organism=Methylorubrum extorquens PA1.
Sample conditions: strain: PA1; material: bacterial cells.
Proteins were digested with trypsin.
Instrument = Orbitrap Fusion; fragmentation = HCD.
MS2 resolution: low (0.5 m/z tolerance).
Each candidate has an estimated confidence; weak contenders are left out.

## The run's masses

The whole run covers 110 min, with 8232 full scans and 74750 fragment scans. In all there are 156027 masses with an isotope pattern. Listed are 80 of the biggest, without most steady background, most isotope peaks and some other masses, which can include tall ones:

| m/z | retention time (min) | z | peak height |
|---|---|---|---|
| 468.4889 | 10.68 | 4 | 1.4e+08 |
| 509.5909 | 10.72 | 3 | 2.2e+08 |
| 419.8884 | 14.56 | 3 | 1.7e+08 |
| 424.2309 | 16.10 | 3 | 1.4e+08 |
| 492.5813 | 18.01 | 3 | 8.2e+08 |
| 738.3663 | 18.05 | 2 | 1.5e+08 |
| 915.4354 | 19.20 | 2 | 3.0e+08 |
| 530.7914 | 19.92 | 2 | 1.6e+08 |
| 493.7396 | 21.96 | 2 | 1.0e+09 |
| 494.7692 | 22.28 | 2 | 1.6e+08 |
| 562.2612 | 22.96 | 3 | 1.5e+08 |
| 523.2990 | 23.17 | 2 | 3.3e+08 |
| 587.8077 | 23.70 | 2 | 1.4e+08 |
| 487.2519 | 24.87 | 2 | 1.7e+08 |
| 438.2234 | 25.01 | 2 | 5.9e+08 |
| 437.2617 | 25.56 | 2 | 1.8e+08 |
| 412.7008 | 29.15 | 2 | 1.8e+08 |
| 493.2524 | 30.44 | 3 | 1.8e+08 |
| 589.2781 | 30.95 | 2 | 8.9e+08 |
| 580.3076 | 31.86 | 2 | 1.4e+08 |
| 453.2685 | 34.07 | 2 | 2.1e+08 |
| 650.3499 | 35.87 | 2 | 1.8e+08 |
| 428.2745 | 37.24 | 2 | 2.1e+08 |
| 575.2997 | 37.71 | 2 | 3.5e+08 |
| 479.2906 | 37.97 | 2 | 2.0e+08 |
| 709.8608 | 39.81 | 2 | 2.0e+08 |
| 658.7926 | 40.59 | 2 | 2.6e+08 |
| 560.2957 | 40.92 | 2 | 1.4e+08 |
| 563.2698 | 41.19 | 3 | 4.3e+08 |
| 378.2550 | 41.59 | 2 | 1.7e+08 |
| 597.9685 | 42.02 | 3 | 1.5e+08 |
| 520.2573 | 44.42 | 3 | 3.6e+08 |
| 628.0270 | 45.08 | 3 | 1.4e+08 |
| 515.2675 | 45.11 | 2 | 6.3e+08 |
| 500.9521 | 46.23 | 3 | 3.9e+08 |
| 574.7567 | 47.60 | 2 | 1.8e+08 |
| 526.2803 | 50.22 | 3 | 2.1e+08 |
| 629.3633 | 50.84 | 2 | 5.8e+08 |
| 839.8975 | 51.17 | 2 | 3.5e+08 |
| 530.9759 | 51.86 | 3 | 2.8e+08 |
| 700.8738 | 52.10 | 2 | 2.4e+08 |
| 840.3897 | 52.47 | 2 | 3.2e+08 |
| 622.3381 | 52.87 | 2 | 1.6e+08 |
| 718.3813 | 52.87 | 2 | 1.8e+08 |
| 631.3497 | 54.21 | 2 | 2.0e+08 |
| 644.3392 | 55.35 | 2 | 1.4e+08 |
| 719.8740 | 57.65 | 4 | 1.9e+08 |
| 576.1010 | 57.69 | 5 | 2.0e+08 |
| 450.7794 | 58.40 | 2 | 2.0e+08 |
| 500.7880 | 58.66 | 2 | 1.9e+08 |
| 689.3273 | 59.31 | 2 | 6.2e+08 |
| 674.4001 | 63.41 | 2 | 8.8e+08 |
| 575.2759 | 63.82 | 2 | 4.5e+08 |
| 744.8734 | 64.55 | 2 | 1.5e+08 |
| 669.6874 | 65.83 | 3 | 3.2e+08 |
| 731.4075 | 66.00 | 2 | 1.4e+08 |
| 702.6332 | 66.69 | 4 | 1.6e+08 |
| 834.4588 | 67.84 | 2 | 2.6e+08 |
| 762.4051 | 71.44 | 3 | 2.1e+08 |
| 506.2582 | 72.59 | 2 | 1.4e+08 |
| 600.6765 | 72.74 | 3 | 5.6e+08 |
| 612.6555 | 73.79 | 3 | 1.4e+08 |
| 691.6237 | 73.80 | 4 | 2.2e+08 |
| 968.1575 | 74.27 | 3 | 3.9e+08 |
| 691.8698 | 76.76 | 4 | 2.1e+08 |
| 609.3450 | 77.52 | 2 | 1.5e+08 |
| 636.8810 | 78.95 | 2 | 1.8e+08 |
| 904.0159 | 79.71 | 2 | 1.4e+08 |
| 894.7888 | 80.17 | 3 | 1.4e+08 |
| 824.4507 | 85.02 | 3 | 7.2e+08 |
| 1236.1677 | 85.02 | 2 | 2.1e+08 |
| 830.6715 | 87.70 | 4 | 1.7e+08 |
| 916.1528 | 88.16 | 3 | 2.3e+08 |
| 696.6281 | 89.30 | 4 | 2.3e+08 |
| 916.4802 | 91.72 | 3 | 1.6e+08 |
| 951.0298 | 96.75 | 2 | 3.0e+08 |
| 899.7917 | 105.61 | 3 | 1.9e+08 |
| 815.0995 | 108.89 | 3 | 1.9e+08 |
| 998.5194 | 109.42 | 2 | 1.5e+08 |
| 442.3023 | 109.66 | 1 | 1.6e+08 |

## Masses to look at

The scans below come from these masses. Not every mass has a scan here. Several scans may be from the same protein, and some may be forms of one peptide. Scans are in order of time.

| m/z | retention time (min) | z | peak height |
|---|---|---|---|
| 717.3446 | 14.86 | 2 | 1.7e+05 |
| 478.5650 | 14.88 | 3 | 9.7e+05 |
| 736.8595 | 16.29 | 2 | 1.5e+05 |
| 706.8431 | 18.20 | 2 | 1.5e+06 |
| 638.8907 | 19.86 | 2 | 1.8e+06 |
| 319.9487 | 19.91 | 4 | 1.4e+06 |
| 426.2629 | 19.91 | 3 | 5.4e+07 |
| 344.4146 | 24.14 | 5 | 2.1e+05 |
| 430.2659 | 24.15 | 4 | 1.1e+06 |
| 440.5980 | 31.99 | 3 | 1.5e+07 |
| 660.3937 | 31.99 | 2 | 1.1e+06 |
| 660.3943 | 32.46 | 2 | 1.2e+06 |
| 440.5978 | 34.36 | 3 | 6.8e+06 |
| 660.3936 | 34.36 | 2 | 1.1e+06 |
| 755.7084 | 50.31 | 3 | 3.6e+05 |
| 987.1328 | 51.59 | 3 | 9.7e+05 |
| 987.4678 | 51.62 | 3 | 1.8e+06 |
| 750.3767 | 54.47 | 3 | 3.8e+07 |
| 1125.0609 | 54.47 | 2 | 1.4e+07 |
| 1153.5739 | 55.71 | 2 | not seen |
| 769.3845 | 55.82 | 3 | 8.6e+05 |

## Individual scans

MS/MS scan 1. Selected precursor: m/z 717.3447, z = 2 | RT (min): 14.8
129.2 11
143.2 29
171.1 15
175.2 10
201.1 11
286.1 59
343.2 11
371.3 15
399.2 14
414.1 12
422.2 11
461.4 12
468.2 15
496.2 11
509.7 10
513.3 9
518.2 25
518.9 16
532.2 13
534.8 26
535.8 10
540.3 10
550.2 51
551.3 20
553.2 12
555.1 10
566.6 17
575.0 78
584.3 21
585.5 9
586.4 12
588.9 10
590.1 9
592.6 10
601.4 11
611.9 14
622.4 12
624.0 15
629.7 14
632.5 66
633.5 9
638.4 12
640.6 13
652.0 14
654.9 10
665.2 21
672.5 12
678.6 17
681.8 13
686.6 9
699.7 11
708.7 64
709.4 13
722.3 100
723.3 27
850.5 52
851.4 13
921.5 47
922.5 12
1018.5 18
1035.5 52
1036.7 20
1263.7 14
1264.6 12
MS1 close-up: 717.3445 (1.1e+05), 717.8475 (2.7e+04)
Peak labels: 143.2 is a2, 171.1 is b2, 175.2 is y1, 286.1 is b3, 371.3 is a4, 399.2 is b4, 422.2 is y3, 461.4 is y8(2+), 496.2 is b5-17, 513.3 is b5, 532.2 is y4-18, 550.2 is y4, 551.3 is y4 M+1, 575.0 is y10(2+), 584.3 is b6, 585.5 is b6 M+1, 632.5 is y11(2+), 665.2 is y5, 708.7 is prec-18(2+), 722.3 is y6, 723.3 is y6 M+1, 850.5 is y7, 851.4 is y7 M+1, 921.5 is y8, 922.5 is y8 M+1, 1018.5 is y9-17, 1035.5 is y9, 1036.7 is y9 M+1, 1263.7 is y11, 1264.6 is y11 M+1
Rank 1: AVDLNAKGDQSC(cam)R
Confidence in the match: 0.99
Source protein: Uncharacterized protein (KEC54_21510, A0AAX3WC83, Methylorubrum extorquens)

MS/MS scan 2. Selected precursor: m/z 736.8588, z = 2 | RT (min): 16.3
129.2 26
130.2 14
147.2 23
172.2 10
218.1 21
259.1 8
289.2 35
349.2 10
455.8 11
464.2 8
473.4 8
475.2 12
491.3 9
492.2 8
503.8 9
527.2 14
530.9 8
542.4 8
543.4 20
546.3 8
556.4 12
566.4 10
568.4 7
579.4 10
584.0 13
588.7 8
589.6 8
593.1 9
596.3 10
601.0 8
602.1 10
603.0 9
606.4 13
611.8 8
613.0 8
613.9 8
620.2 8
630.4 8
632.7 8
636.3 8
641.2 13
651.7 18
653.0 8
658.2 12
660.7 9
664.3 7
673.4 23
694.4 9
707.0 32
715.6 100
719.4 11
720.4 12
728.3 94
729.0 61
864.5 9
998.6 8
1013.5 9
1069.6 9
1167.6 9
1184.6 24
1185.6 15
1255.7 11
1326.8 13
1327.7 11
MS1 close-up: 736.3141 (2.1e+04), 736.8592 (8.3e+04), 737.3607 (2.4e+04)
Peak labels: 129.2 is y1-18, 147.2 is y1, 172.2 is b1, 218.1 is y2, 259.1 is b2, 289.2 is y3, 464.2 is b8(2+), 475.2 is y5, 543.4 is y11(2+), 546.3 is y6, 630.4 is a5, 641.2 is b5-17, 651.7 is y13(2+), 658.2 is b5, 728.3 is prec-18(2+), 998.6 is b9, 1069.6 is b10, 1167.6 is b11-17, 1184.6 is b11, 1185.6 is b11 M+1, 1255.7 is b12, 1326.8 is b13, 1327.7 is b13 M+1
Rank 1: (carb)-QSENRPTAAADAAK
Confidence in the match: 0.90
Source protein: Uncharacterized protein (KEC54_21510, A0AAX3WC83, Methylorubrum extorquens)

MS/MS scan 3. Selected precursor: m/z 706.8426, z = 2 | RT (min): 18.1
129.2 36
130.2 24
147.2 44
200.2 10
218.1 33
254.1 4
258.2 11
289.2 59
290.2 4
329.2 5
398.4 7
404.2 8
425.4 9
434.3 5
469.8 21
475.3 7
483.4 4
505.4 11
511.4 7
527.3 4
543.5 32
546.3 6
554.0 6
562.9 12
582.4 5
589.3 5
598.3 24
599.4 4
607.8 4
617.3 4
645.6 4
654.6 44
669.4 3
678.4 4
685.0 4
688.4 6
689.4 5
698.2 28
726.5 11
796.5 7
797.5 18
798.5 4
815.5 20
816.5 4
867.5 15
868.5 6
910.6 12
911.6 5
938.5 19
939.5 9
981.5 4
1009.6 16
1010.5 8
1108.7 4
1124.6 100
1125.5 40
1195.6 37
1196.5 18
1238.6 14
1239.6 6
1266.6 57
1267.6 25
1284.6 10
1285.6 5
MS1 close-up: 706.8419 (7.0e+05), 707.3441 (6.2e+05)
Against scan 2, this peptide measures about 60.03 Da lighter. The peaks in common include that scan's y1, y2, y3, y5, y6 and y11(2+). Shifted by that mass: that scan's b5 to 598.3, b9 to 938.5, b10 to 1009.6, b11 to 1124.6, b12 to 1195.6.
Peak labels: 129.2 is y1-18, 147.2 is y1, 200.2 is y2-18, 218.1 is y2, 289.2 is y3, 404.2 is y4, 469.8 is b9(2+), 475.3 is y5, 505.4 is b10(2+), 543.5 is y11(2+), 546.3 is y6, 562.9 is b11(2+), 598.3 is b5, 607.8 is y12(2+), 617.3 is y7, 678.4 is b6-17, 698.2 is prec-18(2+), 796.5 is b7, 797.5 is y9-18, 815.5 is y9, 816.5 is y9 M+1, 867.5 is b8, 868.5 is b8 M+1, 938.5 is b9, 939.5 is b9 M+1, 981.5 is a10, 1009.6 is b10, 1010.5 is b10 M+1, 1124.6 is b11, 1125.5 is b11 M+1, 1195.6 is b12, 1196.5 is b12 M+1, 1238.6 is a13, 1266.6 is b13, 1267.6 is b13 M+1, 1284.6 is y13-17, 1285.6 is y13-17 M+1
Rank 1: (pyro)-QSENRPTAAADAAK
Confidence in the match: 0.99
Source protein: Uncharacterized protein (KEC54_21510, A0AAX3WC83, Methylorubrum extorquens)

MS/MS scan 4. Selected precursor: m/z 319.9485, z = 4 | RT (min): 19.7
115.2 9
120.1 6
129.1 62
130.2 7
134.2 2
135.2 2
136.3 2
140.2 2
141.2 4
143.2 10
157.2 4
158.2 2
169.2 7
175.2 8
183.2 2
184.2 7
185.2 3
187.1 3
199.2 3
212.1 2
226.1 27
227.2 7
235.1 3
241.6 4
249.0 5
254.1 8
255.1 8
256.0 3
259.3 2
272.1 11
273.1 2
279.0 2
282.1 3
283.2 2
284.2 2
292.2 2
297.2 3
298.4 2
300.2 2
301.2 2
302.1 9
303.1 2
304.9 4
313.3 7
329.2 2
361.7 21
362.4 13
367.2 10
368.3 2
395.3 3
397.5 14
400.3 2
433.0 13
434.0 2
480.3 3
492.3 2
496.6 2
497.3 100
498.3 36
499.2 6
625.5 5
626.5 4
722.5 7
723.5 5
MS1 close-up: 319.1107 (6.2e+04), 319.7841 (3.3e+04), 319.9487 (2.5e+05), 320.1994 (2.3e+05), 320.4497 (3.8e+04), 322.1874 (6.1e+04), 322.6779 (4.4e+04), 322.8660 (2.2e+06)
Peak labels: 175.2 is y1, 187.1 is b2, 254.1 is y2-18, 272.1 is y2, 282.1 is b3-18, 300.2 is b3, 361.7 is y6(2+), 395.3 is b4-18, 397.5 is y7(2+), 400.3 is y3, 433.0 is y8(2+), 497.3 is y4, 498.3 is y4 M+1, 625.5 is y5, 722.5 is y6
Rank 1: EGLIAAPKPKPR
Confidence in the match: 0.99
Source protein: Small ribosomal subunit protein bS21 (rpsU, B7KZU0, Methylorubrum extorquens)

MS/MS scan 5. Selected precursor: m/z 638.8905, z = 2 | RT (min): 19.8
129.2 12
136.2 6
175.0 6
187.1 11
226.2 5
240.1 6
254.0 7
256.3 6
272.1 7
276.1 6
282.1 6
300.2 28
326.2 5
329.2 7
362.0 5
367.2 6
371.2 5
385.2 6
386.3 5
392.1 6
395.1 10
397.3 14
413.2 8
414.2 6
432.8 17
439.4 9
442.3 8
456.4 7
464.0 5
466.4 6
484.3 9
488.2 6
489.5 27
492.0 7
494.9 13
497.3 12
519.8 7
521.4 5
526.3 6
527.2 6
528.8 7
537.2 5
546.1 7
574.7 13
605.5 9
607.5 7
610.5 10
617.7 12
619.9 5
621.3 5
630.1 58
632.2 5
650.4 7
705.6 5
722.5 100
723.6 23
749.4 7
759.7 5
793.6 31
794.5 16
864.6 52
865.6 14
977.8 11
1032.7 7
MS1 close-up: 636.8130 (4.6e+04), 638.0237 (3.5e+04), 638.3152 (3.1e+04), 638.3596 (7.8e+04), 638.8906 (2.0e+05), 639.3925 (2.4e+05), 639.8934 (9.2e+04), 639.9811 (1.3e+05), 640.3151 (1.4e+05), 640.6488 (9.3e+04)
Same neutral mass as scan 4, in a different charge state and at about the same time. Shared peaks include that scan's b2, b3, y1, y4, y6, y7(2+) and y8(2+).
Peak labels: 175.0 is y1, 187.1 is b2, 282.1 is b3-18, 300.2 is b3, 385.2 is a4, 395.1 is b4-18, 397.3 is y7(2+), 413.2 is b4, 432.8 is y8(2+), 439.4 is b9(2+), 456.4 is a5, 466.4 is b5-18, 484.3 is b5, 489.5 is y9(2+), 497.3 is y4, 546.1 is y10(2+), 574.7 is y11(2+), 607.5 is y5-18, 630.1 is prec-18(2+), 722.5 is y6, 723.6 is y6 M+1, 793.6 is y7, 794.5 is y7 M+1, 864.6 is y8, 865.6 is y8 M+1, 977.8 is y9
Rank 1: EGLIAAPKPKPR
Confidence in the match: 0.99
Source protein: Small ribosomal subunit protein bS21 (rpsU, B7KZU0, Methylorubrum extorquens)

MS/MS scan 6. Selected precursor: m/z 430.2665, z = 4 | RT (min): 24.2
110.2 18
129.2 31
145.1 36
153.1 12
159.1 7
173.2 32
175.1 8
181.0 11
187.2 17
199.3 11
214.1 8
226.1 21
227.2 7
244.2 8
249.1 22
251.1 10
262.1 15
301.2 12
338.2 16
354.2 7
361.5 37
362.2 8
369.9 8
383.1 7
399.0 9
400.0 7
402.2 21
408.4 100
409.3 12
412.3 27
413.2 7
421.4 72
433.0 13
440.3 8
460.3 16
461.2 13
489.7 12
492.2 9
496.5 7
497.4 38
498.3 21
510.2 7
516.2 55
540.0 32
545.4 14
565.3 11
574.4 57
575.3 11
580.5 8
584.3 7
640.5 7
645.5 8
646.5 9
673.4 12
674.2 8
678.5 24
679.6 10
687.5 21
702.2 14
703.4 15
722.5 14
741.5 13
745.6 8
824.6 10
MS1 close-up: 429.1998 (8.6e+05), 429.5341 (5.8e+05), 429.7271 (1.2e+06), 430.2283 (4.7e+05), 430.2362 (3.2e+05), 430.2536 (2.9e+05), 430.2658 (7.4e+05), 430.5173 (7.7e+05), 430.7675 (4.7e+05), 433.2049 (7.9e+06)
Against scan 5, this peptide measures about 441.27 Da heavier. Shared peaks include scan 5's y1, y4, y6, y8(2+) and y11(2+). Moved by the same mass: scan 5's b3 to 741.5 (b7 here).
Peak labels: 145.1 is a2, 173.2 is b2, 175.1 is y1, 408.4 is b12(3+), 433.0 is y8(2+), 489.7 is y9(2+) or b10-18(2+), 497.4 is y4, 516.2 is y14(3+), 540.0 is y15(3+), 574.4 is y11(2+), 722.5 is y6, 741.5 is b7
Rank 1: TAIREGLIAAPKPKPR
Confidence in the match: 0.99
Source protein: Small ribosomal subunit protein bS21 (rpsU, B7KZU0, Methylorubrum extorquens)

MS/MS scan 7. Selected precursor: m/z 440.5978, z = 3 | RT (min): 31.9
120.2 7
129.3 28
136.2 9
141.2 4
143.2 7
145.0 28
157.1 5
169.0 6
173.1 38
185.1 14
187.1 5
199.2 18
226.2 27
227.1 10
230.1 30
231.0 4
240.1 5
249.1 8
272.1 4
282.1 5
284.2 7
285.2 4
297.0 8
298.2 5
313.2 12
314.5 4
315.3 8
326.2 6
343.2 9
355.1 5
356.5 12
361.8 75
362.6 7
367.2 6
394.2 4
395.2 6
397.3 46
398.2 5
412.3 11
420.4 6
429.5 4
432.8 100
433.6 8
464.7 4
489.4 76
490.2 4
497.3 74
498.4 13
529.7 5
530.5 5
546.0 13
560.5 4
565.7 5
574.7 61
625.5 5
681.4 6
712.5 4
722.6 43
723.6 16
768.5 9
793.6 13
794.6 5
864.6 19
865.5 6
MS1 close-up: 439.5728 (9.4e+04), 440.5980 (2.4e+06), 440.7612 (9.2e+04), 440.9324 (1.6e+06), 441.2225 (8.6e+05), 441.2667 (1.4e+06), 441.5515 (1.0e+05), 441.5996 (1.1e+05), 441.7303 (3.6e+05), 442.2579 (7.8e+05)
Relative to scan 5, the neutral mass is about 43.01 Da heavier. Shared peaks include scan 5's y6, y7, y7(2+), y8, y8(2+), y9(2+), y10(2+) and y11(2+). Shifted by that mass: scan 5's b2 to 230.1, b3 to 343.2.
Peak labels: 157.1 is y1-18, 173.1 is b1, 230.1 is b2, 313.2 is y5(2+), 315.3 is a3, 343.2 is b3, 361.8 is y6(2+), 397.3 is y7(2+), 412.3 is b8(2+), 432.8 is y8(2+), 489.4 is y9(2+), 497.3 is y4, 498.4 is y4 M+1, 546.0 is y10(2+), 574.7 is y11(2+), 625.5 is y5, 722.6 is y6, 723.6 is y6 M+1, 793.6 is y7, 794.6 is y7 M+1, 864.6 is y8, 865.5 is y8 M+1
Rank 1: (carb)-EGLIAAPKPKPR
Confidence in the match: 0.85
Source protein: Small ribosomal subunit protein bS21 (rpsU, B7KZU0, Methylorubrum extorquens)

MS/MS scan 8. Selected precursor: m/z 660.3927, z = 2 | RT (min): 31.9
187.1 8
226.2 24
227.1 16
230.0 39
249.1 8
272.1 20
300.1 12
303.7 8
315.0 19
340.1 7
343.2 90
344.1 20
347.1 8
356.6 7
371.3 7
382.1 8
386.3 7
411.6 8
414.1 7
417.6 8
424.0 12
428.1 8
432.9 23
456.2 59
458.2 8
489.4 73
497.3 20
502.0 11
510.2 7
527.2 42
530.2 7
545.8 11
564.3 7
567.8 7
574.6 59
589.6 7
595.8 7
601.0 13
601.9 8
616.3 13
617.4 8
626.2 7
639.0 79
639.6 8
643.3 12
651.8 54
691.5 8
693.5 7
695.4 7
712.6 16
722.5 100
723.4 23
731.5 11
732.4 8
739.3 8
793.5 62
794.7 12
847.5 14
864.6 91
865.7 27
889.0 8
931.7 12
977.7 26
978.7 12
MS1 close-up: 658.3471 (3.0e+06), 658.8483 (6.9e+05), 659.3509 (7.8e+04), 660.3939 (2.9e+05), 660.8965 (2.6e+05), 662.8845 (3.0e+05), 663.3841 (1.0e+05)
The same neutral mass as scan 7, at another charge and at about the same time. The peaks in common include scan 7's y4, y6, y7, y8, y8(2+), y9(2+), y10(2+) and y11(2+).
Peak labels: 230.0 is b2, 272.1 is y2, 315.0 is a3, 343.2 is b3, 382.1 is y3-18, 428.1 is a4, 432.9 is y8(2+), 456.2 is b4, 489.4 is y9(2+), 497.3 is y4, 510.2 is b5-17, 527.2 is b5, 545.8 is y10(2+), 574.6 is y11(2+), 651.8 is prec-18(2+), 695.4 is b7, 722.5 is y6, 723.4 is y6 M+1, 793.5 is y7, 847.5 is y8-17, 864.6 is y8, 865.7 is y8 M+1
Rank 1: (carb)-EGLIAAPKPKPR
Confidence in the match: 0.90
Source protein: Small ribosomal subunit protein bS21 (rpsU, B7KZU0, Methylorubrum extorquens)

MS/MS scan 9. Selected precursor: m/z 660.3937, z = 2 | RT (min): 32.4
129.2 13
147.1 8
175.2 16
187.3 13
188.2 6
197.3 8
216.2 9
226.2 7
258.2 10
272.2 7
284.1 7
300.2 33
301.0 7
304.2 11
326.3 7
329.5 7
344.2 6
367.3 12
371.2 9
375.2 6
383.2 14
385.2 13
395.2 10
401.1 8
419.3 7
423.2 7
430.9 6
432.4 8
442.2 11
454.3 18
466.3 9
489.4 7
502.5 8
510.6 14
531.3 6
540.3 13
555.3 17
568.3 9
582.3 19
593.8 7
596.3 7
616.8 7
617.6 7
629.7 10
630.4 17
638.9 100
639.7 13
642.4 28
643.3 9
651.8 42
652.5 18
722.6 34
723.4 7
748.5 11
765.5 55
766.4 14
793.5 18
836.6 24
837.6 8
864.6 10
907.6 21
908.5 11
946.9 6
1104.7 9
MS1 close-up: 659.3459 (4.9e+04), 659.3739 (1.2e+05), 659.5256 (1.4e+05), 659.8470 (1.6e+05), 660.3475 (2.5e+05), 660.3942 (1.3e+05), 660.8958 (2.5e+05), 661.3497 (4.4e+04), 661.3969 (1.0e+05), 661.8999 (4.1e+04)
Against scan 5, this peptide measures about 43.01 Da heavier. Recurring here: scan 5's b2, b3 and y1. Shifted by that mass, divided by the ion's charge: scan 5's y4 to 540.3, y6 to 765.5, y7 to 836.6, y8 to 907.6, y8(2+) to 454.3.
Peak labels: 175.2 is y1, 187.3 is b2, 300.2 is b3, 383.2 is y6(2+), 385.2 is a4, 395.2 is b4-18, 454.3 is y8(2+), 466.3 is b5-18, 540.3 is y4, 555.3 is b6, 651.8 is prec-18(2+), 748.5 is y6-17, 765.5 is y6, 766.4 is y6 M+1, 836.6 is y7, 837.6 is y7 M+1, 907.6 is y8, 908.5 is y8 M+1
Rank 1: EGLIAAPKPK(carb)PR
Confidence in the match: 0.80
Source protein: Small ribosomal subunit protein bS21 (rpsU, B7KZU0, Methylorubrum extorquens), if the peptide is right

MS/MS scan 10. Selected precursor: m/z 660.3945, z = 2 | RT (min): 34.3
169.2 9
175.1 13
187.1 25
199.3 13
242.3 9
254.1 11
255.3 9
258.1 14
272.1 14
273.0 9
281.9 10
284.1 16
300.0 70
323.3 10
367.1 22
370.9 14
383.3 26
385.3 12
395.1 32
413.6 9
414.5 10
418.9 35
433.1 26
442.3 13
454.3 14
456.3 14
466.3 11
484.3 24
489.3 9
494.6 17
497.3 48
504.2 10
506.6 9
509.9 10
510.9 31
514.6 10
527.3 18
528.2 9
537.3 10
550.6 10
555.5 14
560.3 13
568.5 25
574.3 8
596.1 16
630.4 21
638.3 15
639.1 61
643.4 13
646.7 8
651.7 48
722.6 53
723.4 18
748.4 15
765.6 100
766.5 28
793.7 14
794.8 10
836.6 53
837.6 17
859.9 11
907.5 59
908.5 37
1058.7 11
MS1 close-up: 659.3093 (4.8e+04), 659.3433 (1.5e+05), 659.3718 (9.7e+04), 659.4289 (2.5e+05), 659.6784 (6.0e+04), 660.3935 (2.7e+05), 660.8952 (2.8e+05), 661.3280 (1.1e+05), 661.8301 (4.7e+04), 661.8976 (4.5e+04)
Compared with scan 5, the neutral mass is about 43.01 Da heavier. Recurring here: scan 5's b2, b3, b5, y1 and y4. Shifted by that mass, divided by the ion's charge: that scan's y6 to 765.6, y7 to 836.6, y7(2+) to 418.9, y8 to 907.5, y8(2+) to 454.3.
Peak labels: 169.2 is b2-18, 175.1 is y1, 187.1 is b2, 254.1 is y2-18, 272.1 is y2 or a3, 300.0 is b3, 383.3 is y3-17 or y6(2+), 385.3 is a4, 418.9 is y7(2+), 454.3 is y8(2+), 456.3 is a5, 466.3 is b5-18, 484.3 is b5, 497.3 is y4, 510.9 is y9(2+), 537.3 is b6-18, 555.5 is b6, 596.1 is y11(2+), 651.7 is prec-18(2+), 765.6 is y6, 766.5 is y6 M+1, 836.6 is y7, 837.6 is y7 M+1, 907.5 is y8, 908.5 is y8 M+1
Rank 1: EGLIAAPK(carb)PKPR
Confidence in the match: 0.85
Source protein: Small ribosomal subunit protein bS21 (rpsU, B7KZU0, Methylorubrum extorquens)

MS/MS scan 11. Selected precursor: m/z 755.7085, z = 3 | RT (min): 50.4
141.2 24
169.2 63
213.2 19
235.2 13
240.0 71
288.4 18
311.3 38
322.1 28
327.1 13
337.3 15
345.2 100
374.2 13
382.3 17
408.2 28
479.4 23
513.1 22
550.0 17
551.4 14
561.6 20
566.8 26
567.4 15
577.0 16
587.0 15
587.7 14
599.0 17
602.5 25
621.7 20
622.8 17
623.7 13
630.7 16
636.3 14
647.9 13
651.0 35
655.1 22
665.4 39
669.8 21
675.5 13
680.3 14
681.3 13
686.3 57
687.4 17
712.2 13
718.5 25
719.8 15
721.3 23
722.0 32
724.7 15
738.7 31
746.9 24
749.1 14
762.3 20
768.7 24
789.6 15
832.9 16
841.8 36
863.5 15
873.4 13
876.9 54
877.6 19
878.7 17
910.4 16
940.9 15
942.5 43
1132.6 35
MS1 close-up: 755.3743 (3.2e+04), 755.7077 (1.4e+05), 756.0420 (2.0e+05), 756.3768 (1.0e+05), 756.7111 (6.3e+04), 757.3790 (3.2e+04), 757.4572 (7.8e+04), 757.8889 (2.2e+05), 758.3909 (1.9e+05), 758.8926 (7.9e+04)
Peak labels: 311.3 is b3, 327.1 is y4-18, 345.2 is y4, 513.1 is y6, 566.8 is b10(2+), 651.0 is b12(2+), 686.3 is b13(2+), 722.0 is b14(2+), 789.6 is b7, 841.8 is b17(2+), 876.9 is b18(2+), 1132.6 is b10
Rank 1: RPGM(ox)PSFSQQPAAAPAAAPAPAAS
Confidence in the match: 0.90
Source protein: Small ribosomal subunit protein bS21 (rpsU, B7KZU0, Methylorubrum extorquens)

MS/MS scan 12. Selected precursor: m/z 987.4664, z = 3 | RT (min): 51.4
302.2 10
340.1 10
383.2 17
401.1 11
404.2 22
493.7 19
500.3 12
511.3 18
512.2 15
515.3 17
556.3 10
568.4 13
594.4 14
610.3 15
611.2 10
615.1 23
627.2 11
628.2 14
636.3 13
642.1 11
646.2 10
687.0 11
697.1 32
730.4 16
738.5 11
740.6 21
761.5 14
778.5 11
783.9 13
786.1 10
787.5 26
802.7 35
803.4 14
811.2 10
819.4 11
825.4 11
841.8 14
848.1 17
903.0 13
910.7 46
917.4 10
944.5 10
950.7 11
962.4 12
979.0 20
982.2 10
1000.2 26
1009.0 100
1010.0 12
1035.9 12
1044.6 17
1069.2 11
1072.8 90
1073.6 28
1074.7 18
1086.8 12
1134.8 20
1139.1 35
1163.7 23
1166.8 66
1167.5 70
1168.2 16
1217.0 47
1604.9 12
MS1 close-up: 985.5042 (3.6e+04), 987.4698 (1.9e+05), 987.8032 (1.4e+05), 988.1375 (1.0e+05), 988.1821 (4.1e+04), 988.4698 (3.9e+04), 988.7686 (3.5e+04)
Peak labels: 383.2 is b4-18, 401.1 is b4, 404.2 is y4, 511.3 is b5-18, 610.3 is b6-18, 628.2 is b6, 697.1 is y13(2+) or y20(3+), 730.4 is y7, 778.5 is y23(3+), 787.5 is y8, 802.7 is y15(2+), 910.7 is y17(2+), 944.5 is b10, 1009.0 is y19(2+), 1044.6 is y20(2+), 1072.8 is y21(2+), 1167.5 is y23(2+), 1217.0 is y24(2+), 1604.9 is y15
Rank 1: ELGTQVGMGAPVSEPDYGQ(deam)QKGPNDTAGR
Confidence in the match: 0.45
Other candidates: ELGTQVGMGAPVSEPDYGQQ(deam)KGPNDTAGR (confidence 0.30)
Source protein: Uncharacterized protein (KEC54_21510, A0AAX3WC83, Methylorubrum extorquens), if the peptide is right

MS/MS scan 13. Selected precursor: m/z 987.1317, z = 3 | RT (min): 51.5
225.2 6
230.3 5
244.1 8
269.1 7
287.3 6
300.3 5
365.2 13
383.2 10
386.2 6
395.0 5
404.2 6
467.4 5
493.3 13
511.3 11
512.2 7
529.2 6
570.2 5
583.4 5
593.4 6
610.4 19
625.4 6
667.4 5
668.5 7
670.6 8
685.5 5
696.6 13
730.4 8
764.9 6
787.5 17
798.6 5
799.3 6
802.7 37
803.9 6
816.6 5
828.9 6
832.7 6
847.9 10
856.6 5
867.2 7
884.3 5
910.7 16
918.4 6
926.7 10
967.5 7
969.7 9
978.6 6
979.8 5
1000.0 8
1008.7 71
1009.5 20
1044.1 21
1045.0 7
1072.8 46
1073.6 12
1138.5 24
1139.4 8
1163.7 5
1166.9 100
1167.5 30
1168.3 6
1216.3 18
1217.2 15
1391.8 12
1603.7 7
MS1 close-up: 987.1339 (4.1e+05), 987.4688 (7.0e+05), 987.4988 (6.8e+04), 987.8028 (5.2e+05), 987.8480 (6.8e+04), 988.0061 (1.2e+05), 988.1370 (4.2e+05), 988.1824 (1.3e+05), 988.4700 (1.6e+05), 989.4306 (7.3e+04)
Peak labels: 225.2 is b2-18, 300.3 is b3, 383.2 is b4-18, 386.2 is y4-18, 404.2 is y4, 511.3 is b5-18, 529.2 is b5, 610.4 is b6-18, 667.4 is b7-18, 668.5 is b7-17, 685.5 is b7, 696.6 is y13(2+) or y20(3+), 730.4 is y7, 787.5 is y8, 798.6 is b8-18, 802.7 is y15(2+), 816.6 is b8, 847.9 is y25-18(3+), 856.6 is b9-17, 867.2 is y16(2+), 910.7 is y17(2+), 926.7 is b10-18, 1000.0 is y19-18(2+) or y19-17(2+), 1008.7 is y19(2+), 1044.1 is y20(2+), 1072.8 is y21(2+), 1166.9 is y23(2+), 1216.3 is y24(2+), 1391.8 is y13, 1603.7 is y15
Rank 1: ELGTQVGMGAPVSEPDYGQQKGPNDTAGR
Confidence in the match: 0.99
Source protein: Uncharacterized protein (KEC54_21510, A0AAX3WC83, Methylorubrum extorquens)

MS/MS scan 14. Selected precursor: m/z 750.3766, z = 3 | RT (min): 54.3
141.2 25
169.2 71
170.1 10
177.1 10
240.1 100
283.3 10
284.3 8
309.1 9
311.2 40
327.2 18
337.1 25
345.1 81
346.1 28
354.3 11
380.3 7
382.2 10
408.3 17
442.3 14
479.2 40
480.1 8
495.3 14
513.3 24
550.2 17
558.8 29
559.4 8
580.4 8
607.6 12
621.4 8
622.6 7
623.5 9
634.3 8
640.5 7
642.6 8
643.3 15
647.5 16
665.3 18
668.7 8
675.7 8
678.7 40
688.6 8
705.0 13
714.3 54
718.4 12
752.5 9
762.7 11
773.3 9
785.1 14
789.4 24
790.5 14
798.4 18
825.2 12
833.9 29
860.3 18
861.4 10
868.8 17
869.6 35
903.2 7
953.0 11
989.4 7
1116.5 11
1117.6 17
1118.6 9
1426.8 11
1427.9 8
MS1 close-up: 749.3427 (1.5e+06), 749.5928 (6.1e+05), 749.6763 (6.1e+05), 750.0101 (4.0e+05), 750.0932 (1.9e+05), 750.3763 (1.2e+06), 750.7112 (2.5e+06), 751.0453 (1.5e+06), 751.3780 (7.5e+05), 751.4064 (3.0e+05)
Against scan 11, the neutral mass is about 16.00 Da lighter. Recurring here: that scan's b3, y4 and y6. Shifted by that mass, divided by the ion's charge: scan 11's b7 to 773.3, b10 to 1116.5, b10(2+) to 558.8, b12(2+) to 643.3, b13(2+) to 678.7.
Peak labels: 177.1 is y2, 283.3 is a3, 311.2 is b3, 345.1 is y4, 442.3 is b4, 513.3 is y6, 558.8 is b10(2+), 607.6 is b11(2+), 643.3 is b12(2+), 678.7 is b13(2+), 705.0 is b14-18(2+), 714.3 is b14(2+), 762.7 is b15(2+), 773.3 is b7, 798.4 is b16(2+), 833.9 is b17(2+), 860.3 is b8, 861.4 is b8 M+1, 868.8 is b18(2+), 953.0 is b20(2+), 989.4 is y22-18(2+), 1116.5 is b10, 1426.8 is b14, 1427.9 is b14 M+1
Rank 1: RPGMPSFSQQPAAAPAAAPAPAAS
Confidence in the match: 0.99
Source protein: Small ribosomal subunit protein bS21 (rpsU, B7KZU0, Methylorubrum extorquens)

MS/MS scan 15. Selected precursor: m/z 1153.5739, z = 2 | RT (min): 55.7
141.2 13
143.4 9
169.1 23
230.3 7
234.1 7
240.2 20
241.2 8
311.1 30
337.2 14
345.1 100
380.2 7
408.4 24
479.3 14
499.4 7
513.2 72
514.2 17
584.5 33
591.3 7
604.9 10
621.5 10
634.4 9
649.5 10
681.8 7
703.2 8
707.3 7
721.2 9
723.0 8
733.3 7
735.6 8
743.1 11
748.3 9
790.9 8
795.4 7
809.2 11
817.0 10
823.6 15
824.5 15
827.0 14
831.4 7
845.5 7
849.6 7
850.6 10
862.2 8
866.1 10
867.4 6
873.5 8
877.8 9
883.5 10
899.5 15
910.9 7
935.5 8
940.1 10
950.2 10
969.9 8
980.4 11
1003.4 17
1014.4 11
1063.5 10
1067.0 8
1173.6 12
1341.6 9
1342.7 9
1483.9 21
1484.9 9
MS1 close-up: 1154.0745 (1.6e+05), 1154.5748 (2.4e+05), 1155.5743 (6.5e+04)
Peak labels: 230.3 is y3-18, 311.1 is b2, 345.1 is y4, 499.4 is b4, 513.2 is y6, 514.2 is y6 M+1, 584.5 is y7, 790.9 is b15(2+), 823.6 is y10, 862.2 is b17(2+), 899.5 is b8-18, 1173.6 is b10, 1341.6 is b12, 1342.7 is b12 M+1, 1483.9 is b14, 1484.9 is b14 M+1
Rank 1: (cam)-RPGMPSFSQQPAAAPAAAPAPAAS
Confidence in the match: 0.35
Source protein: Small ribosomal subunit protein bS21 (rpsU, B7KZU0, Methylorubrum extorquens), if the peptide is right

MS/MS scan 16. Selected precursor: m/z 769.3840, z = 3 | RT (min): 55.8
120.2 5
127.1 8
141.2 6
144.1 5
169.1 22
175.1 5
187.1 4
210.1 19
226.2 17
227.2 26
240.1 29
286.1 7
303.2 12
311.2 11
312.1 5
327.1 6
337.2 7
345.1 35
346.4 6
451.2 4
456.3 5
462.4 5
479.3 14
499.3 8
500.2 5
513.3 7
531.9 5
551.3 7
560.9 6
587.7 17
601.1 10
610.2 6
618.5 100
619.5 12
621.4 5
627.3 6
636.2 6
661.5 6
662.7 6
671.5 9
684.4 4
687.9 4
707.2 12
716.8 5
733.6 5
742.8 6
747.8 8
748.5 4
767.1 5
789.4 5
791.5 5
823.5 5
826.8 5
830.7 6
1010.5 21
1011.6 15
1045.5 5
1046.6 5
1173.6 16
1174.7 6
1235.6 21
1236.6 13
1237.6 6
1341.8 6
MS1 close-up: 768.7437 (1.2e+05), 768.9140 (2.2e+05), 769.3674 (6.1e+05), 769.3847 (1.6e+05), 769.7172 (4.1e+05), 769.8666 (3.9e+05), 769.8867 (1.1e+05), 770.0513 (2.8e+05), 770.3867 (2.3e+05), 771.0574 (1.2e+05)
Relative to scan 14, the neutral mass is about 57.02 Da heavier. The peaks in common include that scan's y4 and y6. Shifted by that mass, divided by the ion's charge: that scan's b4 to 499.3, b10 to 1173.6, b10(2+) to 587.7, b12(2+) to 671.5, b13(2+) to 707.2.
Peak labels: 120.2 is imm(F), 311.2 is b2, 327.1 is y4-18, 345.1 is y4, 499.3 is b4, 513.3 is y6, 587.7 is b10(2+), 671.5 is b12(2+), 707.2 is b13(2+), 823.5 is y10, 1045.5 is b9, 1173.6 is b10, 1174.7 is b10 M+1
Rank 1: (cam)-RPGMPSFSQQPAAAPAAAPAPAAS
Confidence in the match: 0.70
Source protein: Small ribosomal subunit protein bS21 (rpsU, B7KZU0, Methylorubrum extorquens), if the peptide is right

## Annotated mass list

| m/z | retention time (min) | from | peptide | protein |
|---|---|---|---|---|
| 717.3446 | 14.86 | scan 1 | AVDLNAKGDQSC(cam)R | Uncharacterized protein (A0AAX3WC83) |
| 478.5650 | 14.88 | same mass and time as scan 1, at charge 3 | AVDLNAKGDQSC(cam)R | Uncharacterized protein (A0AAX3WC83) |
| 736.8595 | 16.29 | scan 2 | (carb)-QSENRPTAAADAAK | Uncharacterized protein (A0AAX3WC83) |
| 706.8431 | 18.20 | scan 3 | (pyro)-QSENRPTAAADAAK | Uncharacterized protein (A0AAX3WC83) |
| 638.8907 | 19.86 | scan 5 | EGLIAAPKPKPR | rpsU |
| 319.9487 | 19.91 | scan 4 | EGLIAAPKPKPR | rpsU |
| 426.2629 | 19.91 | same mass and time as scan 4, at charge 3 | EGLIAAPKPKPR | rpsU |
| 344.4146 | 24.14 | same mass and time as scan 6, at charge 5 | TAIREGLIAAPKPKPR | rpsU |
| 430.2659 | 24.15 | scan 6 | TAIREGLIAAPKPKPR | rpsU |
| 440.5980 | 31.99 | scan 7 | (carb)-EGLIAAPKPKPR | rpsU |
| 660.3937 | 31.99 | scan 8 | (carb)-EGLIAAPKPKPR | rpsU |
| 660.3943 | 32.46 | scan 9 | EGLIAAPKPK(carb)PR (uncertain) | rpsU, if the peptide is right |
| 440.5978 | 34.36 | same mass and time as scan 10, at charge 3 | EGLIAAPK(carb)PKPR | rpsU |
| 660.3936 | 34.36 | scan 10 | EGLIAAPK(carb)PKPR | rpsU |
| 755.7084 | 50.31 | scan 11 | RPGM(ox)PSFSQQPAAAPAAAPAPAAS | rpsU |
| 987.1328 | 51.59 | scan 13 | ELGTQVGMGAPVSEPDYGQQKGPNDTAGR | Uncharacterized protein (A0AAX3WC83) |
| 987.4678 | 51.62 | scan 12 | ELGTQVGMGAPVSEPDYGQ(deam)QKGPNDTAGR (only a guess) | Uncharacterized protein (A0AAX3WC83), if the peptide is right |
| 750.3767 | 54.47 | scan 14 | RPGMPSFSQQPAAAPAAAPAPAAS | rpsU |
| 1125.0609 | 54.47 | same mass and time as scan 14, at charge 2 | RPGMPSFSQQPAAAPAAAPAPAAS | rpsU |
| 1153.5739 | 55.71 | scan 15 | (cam)-RPGMPSFSQQPAAAPAAAPAPAAS (only a guess) | rpsU, if the peptide is right |
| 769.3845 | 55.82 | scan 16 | (cam)-RPGMPSFSQQPAAAPAAAPAPAAS (uncertain) | rpsU, if the peptide is right |

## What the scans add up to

- Scans 1, 2, 3 and 13: 3 peptides of Uncharacterized protein (KEC54_21510, A0AAX3WC83, Methylorubrum extorquens). These scans cover residues 40-68, 141-154 and 180-192 of its 207 residues. Scan 12 may belong here too.
- Scans 4, 5, 6, 7, 8, 10, 11 and 14: 3 peptides of Small ribosomal subunit protein bS21 (rpsU, B7KZU0, Methylorubrum extorquens). These scans cover residues 61-76 and 82-105 of its 105 residues. Scans 9, 15 and 16 may belong here too.